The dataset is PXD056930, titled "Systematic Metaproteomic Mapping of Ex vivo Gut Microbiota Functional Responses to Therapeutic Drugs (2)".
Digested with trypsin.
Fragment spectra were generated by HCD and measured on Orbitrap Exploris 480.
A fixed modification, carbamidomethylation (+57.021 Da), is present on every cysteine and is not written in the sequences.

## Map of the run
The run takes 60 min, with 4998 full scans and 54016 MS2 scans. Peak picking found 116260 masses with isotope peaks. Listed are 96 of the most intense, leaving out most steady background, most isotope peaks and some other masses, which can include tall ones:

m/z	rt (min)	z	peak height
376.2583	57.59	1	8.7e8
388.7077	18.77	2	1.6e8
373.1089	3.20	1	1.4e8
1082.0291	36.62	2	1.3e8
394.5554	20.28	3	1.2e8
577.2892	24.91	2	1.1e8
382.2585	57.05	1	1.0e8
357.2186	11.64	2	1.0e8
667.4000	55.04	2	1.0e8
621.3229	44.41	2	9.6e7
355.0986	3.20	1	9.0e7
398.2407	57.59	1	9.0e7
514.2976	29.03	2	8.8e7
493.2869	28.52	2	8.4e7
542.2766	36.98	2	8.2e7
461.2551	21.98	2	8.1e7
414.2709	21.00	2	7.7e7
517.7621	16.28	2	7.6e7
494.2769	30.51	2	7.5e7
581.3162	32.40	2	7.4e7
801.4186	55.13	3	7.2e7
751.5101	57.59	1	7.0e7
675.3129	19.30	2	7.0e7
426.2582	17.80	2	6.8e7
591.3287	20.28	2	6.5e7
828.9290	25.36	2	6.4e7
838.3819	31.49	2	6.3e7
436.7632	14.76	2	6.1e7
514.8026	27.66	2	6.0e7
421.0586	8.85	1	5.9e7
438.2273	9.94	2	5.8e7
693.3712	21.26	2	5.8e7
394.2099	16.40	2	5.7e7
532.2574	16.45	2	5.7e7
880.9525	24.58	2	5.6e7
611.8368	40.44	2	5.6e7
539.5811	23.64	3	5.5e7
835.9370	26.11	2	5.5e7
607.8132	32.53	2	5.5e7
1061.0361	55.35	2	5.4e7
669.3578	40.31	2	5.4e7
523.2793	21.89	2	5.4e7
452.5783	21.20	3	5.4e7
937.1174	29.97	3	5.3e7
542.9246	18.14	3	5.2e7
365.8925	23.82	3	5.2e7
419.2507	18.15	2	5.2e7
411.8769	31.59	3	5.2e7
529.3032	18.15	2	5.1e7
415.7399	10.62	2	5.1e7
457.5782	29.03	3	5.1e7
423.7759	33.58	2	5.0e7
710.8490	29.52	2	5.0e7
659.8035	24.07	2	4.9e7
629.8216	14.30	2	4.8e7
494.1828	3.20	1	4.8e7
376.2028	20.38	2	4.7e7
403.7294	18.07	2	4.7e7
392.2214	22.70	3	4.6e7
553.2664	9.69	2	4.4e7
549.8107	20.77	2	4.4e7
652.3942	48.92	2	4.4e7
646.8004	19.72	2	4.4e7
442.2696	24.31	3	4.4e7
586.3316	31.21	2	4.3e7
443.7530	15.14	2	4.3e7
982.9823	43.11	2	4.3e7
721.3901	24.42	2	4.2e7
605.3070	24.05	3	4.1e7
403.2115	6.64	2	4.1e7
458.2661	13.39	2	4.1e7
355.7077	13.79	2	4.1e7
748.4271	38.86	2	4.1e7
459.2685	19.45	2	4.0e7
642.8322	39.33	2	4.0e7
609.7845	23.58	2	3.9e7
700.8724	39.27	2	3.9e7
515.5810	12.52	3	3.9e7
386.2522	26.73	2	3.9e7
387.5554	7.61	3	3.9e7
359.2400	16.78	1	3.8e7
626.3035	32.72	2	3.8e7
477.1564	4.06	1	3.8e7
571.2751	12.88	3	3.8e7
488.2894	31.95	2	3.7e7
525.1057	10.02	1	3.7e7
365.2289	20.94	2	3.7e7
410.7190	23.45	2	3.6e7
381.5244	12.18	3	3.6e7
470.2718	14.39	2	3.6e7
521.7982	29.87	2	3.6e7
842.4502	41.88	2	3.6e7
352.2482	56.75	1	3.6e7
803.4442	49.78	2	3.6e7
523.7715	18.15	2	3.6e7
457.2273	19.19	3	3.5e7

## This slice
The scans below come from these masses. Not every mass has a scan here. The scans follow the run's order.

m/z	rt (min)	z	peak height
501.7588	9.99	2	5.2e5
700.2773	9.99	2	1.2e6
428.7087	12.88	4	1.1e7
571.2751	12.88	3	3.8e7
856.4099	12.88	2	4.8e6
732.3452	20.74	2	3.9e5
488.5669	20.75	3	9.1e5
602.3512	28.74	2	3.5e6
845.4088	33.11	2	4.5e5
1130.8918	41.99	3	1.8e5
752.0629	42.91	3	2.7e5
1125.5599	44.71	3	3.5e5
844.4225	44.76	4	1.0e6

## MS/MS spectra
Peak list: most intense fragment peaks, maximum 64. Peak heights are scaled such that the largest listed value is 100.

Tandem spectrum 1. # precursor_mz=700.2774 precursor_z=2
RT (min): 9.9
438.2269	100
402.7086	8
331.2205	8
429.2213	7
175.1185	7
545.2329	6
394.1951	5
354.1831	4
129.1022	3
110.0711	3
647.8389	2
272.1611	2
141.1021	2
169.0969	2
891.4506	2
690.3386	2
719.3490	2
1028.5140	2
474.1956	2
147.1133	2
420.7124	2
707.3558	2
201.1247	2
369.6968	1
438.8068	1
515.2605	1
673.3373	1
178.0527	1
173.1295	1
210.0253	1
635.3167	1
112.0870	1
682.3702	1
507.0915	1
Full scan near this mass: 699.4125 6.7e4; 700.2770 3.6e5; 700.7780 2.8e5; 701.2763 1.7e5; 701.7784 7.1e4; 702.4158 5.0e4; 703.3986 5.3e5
Marked peaks: -
First choice: none found

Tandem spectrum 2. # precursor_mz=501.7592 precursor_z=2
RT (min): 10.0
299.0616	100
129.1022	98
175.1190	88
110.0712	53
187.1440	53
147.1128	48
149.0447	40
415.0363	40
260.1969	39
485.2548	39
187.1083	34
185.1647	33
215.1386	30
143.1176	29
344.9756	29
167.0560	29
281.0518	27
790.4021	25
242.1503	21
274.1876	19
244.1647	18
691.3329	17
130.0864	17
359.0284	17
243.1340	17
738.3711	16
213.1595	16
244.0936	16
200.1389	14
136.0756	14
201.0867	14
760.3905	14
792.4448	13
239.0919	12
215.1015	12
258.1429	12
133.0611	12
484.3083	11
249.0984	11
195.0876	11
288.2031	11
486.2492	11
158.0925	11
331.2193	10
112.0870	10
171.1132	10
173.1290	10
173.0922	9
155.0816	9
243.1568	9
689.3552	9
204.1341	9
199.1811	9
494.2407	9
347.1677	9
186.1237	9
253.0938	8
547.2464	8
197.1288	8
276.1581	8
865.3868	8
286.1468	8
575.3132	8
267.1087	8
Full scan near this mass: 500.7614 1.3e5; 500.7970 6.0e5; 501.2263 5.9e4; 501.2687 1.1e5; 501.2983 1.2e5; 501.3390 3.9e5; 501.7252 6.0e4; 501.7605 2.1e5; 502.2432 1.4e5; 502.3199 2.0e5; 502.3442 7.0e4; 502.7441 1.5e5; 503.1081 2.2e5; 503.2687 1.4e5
Marked peaks: -
First choice: no confident match

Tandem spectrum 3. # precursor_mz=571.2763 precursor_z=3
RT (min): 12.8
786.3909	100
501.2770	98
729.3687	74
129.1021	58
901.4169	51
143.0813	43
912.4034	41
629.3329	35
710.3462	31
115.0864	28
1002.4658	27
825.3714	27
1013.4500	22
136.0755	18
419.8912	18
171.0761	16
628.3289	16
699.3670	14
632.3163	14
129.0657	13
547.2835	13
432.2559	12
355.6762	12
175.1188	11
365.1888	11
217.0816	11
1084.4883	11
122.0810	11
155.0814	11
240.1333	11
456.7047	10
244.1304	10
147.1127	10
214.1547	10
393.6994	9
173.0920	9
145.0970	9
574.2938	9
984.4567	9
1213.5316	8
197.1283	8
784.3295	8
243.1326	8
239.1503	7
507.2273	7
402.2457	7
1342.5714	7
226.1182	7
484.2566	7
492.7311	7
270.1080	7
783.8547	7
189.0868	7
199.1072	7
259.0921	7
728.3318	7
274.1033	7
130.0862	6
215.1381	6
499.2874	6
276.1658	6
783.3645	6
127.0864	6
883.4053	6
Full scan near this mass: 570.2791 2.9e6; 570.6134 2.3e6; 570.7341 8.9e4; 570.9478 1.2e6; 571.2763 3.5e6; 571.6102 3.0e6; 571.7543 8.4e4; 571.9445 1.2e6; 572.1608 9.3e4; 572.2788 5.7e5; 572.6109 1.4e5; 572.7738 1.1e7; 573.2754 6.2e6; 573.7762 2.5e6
Marked peaks: 147.11 y1; 432.26 y3; 547.28 y4; 710.35 y5; 355.68 y5^2; 825.37 y6; 912.40 y7; 456.70 y7^2; 1013.45 y8; 507.23 y8^2; 1084.49 y9; 1213.53 y10; 1342.57 y11; 728.33 y12^2; 499.29 b4; 628.33 b5; 699.37 b6; 1002.47 b9; 129.10 y1-H2O; 130.09 y1-NH3; 783.85 y13-NH3^2; 239.15 b2-H2O; 240.13 b2-NH3; 984.46 b9-H2O; 492.73 b9-H2O^2; 136.08 imm. Y
First choice: KQIEEATSDYDREK
Estimated probability: 0.99

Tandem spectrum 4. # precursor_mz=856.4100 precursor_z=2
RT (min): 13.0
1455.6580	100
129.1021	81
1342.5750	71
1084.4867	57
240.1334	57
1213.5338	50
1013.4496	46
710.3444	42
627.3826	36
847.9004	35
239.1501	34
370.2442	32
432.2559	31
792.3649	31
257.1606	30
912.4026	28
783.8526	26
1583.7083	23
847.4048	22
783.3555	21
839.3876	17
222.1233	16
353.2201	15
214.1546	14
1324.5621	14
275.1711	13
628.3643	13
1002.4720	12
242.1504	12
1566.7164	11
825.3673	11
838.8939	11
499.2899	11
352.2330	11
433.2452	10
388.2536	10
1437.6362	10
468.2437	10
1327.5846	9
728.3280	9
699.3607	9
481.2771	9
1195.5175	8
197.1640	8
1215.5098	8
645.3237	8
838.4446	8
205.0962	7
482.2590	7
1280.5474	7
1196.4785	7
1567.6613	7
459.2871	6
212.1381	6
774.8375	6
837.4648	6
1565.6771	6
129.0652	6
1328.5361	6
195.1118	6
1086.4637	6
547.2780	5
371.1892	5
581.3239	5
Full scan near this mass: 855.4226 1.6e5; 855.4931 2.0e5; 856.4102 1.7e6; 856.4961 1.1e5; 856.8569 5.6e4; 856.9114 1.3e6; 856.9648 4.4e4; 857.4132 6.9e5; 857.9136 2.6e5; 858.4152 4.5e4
Same neutral mass as scan 3, at another charge and at about the same time. Shared peaks include that scan's y5, y6, y7, y8, y9, y10, y11 and y12^2.
Marked peaks: 432.26 y3; 547.28 y4; 710.34 y5; 825.37 y6; 912.40 y7; 1013.45 y8; 1084.49 y9; 1213.53 y10; 1342.58 y11; 1455.66 y12; 728.33 y12^2; 1583.71 y13; 792.36 y13^2; 257.16 b2; 370.24 b3; 499.29 b4; 699.36 b6; 1002.47 b9; 1280.55 b11; 1565.68 b13; 783.36 b13^2; 129.10 y1-H2O; 1195.52 y10-H2O; 1324.56 y11-H2O; 1437.64 y12-H2O; 783.85 y13-NH3^2; 239.15 b2-H2O; 240.13 b2-NH3; 352.23 b3-H2O; 353.22 b3-NH3; 481.28 b4-H2O; 482.26 b4-NH3; 774.84 b13-NH3^2; 847.40 p-H2O^2; 847.90 p-NH3^2; 214.15 int. QI-CO; 242.15 int. QI; 371.19 int. QIE
First choice: KQIEEATSDYDREK
Estimated probability: 0.99

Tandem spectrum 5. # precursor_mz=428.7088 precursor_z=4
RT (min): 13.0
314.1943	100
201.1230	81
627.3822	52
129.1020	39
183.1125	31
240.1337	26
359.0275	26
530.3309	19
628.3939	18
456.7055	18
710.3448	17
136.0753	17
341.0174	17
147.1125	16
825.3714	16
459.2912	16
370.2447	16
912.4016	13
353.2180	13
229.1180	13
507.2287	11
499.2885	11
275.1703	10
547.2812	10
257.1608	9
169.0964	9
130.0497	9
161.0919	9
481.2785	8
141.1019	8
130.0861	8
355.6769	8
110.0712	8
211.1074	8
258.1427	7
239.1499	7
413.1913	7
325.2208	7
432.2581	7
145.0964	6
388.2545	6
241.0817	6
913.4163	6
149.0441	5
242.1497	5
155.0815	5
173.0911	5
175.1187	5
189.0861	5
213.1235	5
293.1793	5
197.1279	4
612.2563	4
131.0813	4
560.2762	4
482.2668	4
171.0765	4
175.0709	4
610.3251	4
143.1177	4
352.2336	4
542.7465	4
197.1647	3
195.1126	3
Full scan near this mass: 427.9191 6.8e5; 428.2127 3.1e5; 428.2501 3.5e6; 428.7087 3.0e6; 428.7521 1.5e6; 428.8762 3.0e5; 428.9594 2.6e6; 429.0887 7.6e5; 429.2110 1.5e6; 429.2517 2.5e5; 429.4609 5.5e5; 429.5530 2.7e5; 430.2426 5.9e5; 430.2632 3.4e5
Same neutral mass as scan 4, in a different charge state and at about the same time. Shared peaks include that scan's b2, b3, b4, y3, y4, y5, y6 and y7.
Marked peaks: 147.11 y1; 432.26 y3; 547.28 y4; 710.34 y5; 355.68 y5^2; 825.37 y6; 413.19 y6^2; 912.40 y7; 456.71 y7^2; 507.23 y8^2; 542.75 y9^2; 257.16 b2; 370.24 b3; 499.29 b4; 129.10 y1-H2O; 130.09 y1-NH3; 258.14 y2-H2O; 239.15 b2-H2O; 240.13 b2-NH3; 352.23 b3-H2O; 353.22 b3-NH3; 481.28 b4-H2O; 610.33 b5-H2O; 136.08 imm. Y
First choice: KQIEEATSDYDREK
Estimated probability: 0.99

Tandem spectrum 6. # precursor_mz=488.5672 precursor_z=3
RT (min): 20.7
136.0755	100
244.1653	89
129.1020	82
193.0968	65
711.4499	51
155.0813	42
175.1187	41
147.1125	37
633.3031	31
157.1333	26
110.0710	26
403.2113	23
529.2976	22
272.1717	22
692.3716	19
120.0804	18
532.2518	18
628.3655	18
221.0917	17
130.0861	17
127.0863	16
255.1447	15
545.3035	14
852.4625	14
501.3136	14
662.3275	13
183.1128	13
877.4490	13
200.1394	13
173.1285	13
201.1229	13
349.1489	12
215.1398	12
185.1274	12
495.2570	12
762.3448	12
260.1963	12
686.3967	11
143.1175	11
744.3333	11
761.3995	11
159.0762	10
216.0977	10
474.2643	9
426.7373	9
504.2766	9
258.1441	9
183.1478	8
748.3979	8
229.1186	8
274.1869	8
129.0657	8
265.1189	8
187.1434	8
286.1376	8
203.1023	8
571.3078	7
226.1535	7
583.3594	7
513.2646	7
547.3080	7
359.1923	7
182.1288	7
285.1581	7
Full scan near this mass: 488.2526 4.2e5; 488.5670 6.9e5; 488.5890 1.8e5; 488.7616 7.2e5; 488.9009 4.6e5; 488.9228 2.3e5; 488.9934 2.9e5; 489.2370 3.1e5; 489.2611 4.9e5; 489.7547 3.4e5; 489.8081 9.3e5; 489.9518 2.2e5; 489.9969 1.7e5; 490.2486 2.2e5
Marked peaks: 175.12 y1; 272.17 y2; 403.21 y3; 532.25 y4; 633.30 y5; 762.34 y6; 185.13 b2; 571.31 b5; 255.14 y2-NH3; 744.33 y6-H2O; 157.13 a2
First choice: LAKEEMETEMPR
Estimated probability: 0.99

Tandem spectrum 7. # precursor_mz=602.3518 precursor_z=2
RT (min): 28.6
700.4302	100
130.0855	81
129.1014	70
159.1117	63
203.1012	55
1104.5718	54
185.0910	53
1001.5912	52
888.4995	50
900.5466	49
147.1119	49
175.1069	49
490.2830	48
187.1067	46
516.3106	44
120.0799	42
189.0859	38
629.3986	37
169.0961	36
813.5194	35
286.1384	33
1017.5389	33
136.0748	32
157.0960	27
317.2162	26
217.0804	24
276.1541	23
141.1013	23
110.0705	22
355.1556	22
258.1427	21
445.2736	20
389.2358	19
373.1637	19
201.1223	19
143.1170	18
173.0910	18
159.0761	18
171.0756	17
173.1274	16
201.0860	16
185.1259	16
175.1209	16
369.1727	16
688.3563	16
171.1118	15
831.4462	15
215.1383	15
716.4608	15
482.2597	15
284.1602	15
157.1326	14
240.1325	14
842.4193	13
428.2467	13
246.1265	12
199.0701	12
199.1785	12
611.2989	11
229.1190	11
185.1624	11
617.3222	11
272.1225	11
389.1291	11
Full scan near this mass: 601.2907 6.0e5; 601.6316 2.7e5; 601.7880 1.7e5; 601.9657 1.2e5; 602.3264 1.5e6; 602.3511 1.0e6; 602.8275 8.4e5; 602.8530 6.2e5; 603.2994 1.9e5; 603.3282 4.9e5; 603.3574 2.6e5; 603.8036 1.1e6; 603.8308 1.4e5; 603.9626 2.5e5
Marked peaks: 147.11 y1; 317.22 y3; 445.27 y4; 516.31 y5; 629.40 y6; 700.43 y7; 813.52 y8; 900.55 y9; 1001.59 y10; 203.10 b2; 129.10 y1-H2O; 130.09 y1-NH3; 428.25 y4-NH3; 185.09 b2-H2O; 286.14 b3-H2O; 175.11 a2; 276.15 a3
First choice: TTTSIALAQGLK
Estimated probability: 0.99

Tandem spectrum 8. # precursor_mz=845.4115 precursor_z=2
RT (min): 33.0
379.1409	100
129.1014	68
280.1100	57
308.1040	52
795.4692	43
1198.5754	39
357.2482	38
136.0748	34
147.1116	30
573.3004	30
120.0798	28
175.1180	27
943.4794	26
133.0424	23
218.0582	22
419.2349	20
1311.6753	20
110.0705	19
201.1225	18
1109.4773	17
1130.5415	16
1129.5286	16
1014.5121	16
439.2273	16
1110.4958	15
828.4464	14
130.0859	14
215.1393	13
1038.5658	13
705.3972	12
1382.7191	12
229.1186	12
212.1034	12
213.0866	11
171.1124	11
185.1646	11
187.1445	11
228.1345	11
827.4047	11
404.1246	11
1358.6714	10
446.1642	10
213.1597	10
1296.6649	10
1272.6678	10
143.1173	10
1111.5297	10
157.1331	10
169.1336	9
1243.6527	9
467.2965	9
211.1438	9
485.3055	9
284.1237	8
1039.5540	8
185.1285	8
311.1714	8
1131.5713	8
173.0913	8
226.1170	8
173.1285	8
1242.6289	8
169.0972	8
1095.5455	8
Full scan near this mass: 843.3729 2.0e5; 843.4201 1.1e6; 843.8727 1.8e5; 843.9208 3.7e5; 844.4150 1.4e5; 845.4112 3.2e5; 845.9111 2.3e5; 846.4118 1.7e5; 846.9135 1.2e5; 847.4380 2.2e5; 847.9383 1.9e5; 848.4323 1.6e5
Marked peaks: 147.11 y1; 357.25 y3; 485.31 y4; 795.47 y7; 1038.57 y9; 1198.58 y10; 1311.68 y11; 1382.72 y12; 308.10 b2; 379.14 b3; 129.10 y1-H2O; 130.09 y1-NH3; 467.30 y4-H2O; 133.04 a1; 280.11 a2; 157.13 int. AI-CO; 185.13 int. AI; 211.14 int. PL; 212.10 int. PN; 226.12 int. QP; 228.13 int. VQ; 311.17 int. PNV; 404.12 int. CNE; 439.23 int. PNVQ; 120.08 imm. F
First choice: CFAICNEPNVQPLK
Estimated probability: 0.99

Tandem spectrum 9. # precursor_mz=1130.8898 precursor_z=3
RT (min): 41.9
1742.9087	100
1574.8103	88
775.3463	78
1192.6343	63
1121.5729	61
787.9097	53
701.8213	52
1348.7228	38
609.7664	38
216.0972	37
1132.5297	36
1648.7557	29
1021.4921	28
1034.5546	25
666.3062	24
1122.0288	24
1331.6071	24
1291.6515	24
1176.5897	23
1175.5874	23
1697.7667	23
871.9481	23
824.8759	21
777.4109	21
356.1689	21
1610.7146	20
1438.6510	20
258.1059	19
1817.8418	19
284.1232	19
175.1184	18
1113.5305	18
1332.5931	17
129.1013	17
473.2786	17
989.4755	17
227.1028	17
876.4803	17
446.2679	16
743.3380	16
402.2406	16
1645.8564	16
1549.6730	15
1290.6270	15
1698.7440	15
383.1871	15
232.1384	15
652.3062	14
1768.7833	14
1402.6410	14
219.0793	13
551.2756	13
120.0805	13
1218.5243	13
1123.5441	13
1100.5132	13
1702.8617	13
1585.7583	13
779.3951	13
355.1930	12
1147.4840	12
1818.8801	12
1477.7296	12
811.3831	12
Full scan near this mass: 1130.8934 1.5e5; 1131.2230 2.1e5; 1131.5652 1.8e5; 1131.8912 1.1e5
Marked peaks: 175.12 y1; 777.41 y6; 876.48 y7; 1034.55 y9; 1121.57 y10; 1192.63 y11; 1348.72 y13; 1574.81 y15; 787.91 y15^2; 1645.86 y16; 1742.91 y17; 871.95 y17^2; 258.11 b3; 1147.48 b10; 1218.52 b11; 609.77 b11^2; 1331.61 b12; 666.31 b12^2; 1402.64 b13; 701.82 b13^2; 1549.67 b14; 775.35 b14^2; 1648.76 b15; 824.88 b15^2; 1175.59 y11-NH3; 779.40 y15-NH3^2; 216.10 int. ASG; 219.08 int. AM(+15.99); 227.10 int. PE; 284.12 int. PEG; 551.28 int. PAPEGV; 120.08 imm. F; 1176.59 y11-NH3 iso1
First choice: GEAFDPHQHQAIAM(+15.99)VPAPEGVASGTVVEVFQR
Estimated probability: 0.99

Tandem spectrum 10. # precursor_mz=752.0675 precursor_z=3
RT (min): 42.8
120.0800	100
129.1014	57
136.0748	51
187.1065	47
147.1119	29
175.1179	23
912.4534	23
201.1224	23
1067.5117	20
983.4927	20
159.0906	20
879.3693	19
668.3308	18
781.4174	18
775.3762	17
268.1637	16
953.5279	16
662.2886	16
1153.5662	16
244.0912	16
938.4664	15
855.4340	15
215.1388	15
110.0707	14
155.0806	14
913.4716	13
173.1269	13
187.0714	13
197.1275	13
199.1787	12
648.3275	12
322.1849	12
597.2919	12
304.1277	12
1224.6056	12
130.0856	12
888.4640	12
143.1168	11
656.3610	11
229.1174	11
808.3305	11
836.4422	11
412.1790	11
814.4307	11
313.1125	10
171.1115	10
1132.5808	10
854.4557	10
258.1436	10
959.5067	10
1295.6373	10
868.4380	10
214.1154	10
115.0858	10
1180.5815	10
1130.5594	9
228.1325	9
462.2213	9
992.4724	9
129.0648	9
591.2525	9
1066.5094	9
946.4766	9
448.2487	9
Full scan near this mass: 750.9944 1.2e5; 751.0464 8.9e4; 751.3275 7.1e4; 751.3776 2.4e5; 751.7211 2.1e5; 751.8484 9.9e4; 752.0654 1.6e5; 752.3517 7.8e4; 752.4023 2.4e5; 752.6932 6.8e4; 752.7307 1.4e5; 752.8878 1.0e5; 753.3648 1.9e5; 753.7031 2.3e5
Marked peaks: 147.11 y1; 462.22 y4; 591.25 y5; 662.29 y6; 775.38 y7; 888.46 y8; 959.51 y9; 656.36 b6; 854.46 b8; 953.53 b9; 129.10 y1-H2O; 130.09 y1-NH3; 258.14 y2-H2O; 836.44 b8-H2O
First choice: KIEGEVPTVVNEALLAEDAEK
Estimated probability: 0.99

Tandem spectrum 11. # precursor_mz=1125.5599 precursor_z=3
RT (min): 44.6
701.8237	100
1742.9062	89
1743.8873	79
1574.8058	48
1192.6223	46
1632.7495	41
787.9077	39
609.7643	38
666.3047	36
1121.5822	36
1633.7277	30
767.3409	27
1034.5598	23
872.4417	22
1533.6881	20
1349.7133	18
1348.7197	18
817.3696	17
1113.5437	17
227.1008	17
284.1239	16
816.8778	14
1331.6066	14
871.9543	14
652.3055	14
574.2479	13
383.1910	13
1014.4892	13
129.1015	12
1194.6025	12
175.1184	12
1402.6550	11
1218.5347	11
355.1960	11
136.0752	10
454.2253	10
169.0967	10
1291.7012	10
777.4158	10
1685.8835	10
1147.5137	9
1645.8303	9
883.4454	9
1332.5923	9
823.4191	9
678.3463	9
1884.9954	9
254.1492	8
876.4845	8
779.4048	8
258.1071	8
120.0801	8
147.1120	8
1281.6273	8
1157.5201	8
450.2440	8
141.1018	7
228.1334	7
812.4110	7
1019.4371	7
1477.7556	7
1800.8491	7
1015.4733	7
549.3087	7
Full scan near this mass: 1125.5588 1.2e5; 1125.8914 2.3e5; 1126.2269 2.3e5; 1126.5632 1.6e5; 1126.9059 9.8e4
Against scan 9, this peptide measures about 15.99 Da lighter. Recurring here: that scan's y10, y11, y13, y15, y15^2, y16, y17 and y17^2. Shifted by that mass, divided by the ion's charge: that scan's b14 to 1533.69, b14^2 to 767.34, b15 to 1632.75, b15^2 to 816.88.
Marked peaks: 175.12 y1; 450.24 y3; 549.31 y4; 678.35 y5; 777.42 y6; 876.48 y7; 1034.56 y9; 1121.58 y10; 1192.62 y11; 1291.70 y12; 1348.72 y13; 1477.76 y14; 1574.81 y15; 787.91 y15^2; 1645.83 y16; 823.42 y16^2; 1742.91 y17; 871.95 y17^2; 258.11 b3; 1019.44 b9; 1147.51 b10; 574.25 b10^2; 1218.53 b11; 609.76 b11^2; 1331.61 b12; 666.30 b12^2; 1402.66 b13; 701.82 b13^2; 1533.69 b14; 767.34 b14^2; 1632.75 b15; 816.88 b15^2; 1800.85 b17; 779.40 y15-NH3^2; 141.10 int. PA-CO; 169.10 int. PA; 227.10 int. PE; 228.13 int. GVA; 284.12 int. PEG; 383.19 int. PEGV; 454.23 int. PEGVA; 120.08 imm. F; 1349.71 y13 iso1
First choice: GEAFDPHQHQAIAMVPAPEGVASGTVVEVFQR
Estimated probability: 0.99

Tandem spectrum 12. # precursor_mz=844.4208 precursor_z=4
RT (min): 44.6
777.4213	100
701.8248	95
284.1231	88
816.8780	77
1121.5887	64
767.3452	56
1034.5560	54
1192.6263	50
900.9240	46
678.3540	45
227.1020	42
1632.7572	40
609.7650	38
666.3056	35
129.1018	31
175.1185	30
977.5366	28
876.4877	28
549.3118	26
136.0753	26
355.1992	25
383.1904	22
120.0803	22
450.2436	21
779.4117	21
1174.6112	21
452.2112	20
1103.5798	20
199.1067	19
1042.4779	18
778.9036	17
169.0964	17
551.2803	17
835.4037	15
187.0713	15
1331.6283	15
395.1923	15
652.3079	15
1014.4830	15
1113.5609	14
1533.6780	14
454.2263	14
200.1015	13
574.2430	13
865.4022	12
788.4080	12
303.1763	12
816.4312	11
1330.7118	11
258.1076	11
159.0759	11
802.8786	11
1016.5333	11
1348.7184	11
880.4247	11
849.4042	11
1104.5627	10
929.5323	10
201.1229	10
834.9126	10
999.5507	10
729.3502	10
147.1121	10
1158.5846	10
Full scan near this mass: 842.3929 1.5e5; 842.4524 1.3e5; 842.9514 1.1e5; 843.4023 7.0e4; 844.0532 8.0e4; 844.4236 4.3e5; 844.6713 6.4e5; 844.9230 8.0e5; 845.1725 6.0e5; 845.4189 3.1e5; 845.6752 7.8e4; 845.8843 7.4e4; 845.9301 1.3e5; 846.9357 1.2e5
Same neutral mass as scan 11, in a different charge state and at about the same time. Recurring here: scan 11's y4, y5, y6, y7, y9, y10, y11 and y13.
Marked peaks: 175.12 y1; 303.18 y2; 450.24 y3; 549.31 y4; 678.35 y5; 777.42 y6; 876.49 y7; 977.54 y8; 1034.56 y9; 1121.59 y10; 1192.63 y11; 1348.72 y13; 187.07 b2; 258.11 b3; 574.24 b10^2; 609.77 b11^2; 666.31 b12^2; 701.82 b13^2; 1533.68 b14; 767.35 b14^2; 1632.76 b15; 816.88 b15^2; 865.40 b16^2; 900.92 b17^2; 1042.48 b20^2; 1103.58 y10-H2O; 1104.56 y10-NH3; 1174.61 y11-H2O; 1330.71 y13-H2O; 778.90 y15-H2O^2; 159.08 a2; 169.10 int. PA; 199.11 int. PE-CO; 200.10 int. QA; 201.12 int. TV; 227.10 int. PE; 284.12 int. PEG; 383.19 int. PEGV; 395.19 int. PAPE; 452.21 int. PAPEG; 454.23 int. PEGVA; 551.28 int. PAPEGV; 120.08 imm. F; 779.41 y15-H2O^2 iso1
First choice: GEAFDPHQHQAIAMVPAPEGVASGTVVEVFQR
Estimated probability: 0.99

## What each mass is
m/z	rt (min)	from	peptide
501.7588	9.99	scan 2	unlabelled
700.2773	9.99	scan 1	unlabelled
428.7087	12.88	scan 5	KQIEEATSDYDREK
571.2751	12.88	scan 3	KQIEEATSDYDREK
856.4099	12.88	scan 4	KQIEEATSDYDREK
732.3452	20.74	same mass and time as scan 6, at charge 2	LAKEEMETEMPR
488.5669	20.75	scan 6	LAKEEMETEMPR
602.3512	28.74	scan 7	TTTSIALAQGLK
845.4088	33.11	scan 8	CFAICNEPNVQPLK
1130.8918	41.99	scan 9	GEAFDPHQHQAIAM(+15.99)VPAPEGVASGTVVEVFQR
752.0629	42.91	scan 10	KIEGEVPTVVNEALLAEDAEK
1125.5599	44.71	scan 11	GEAFDPHQHQAIAMVPAPEGVASGTVVEVFQR
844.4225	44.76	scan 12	GEAFDPHQHQAIAMVPAPEGVASGTVVEVFQR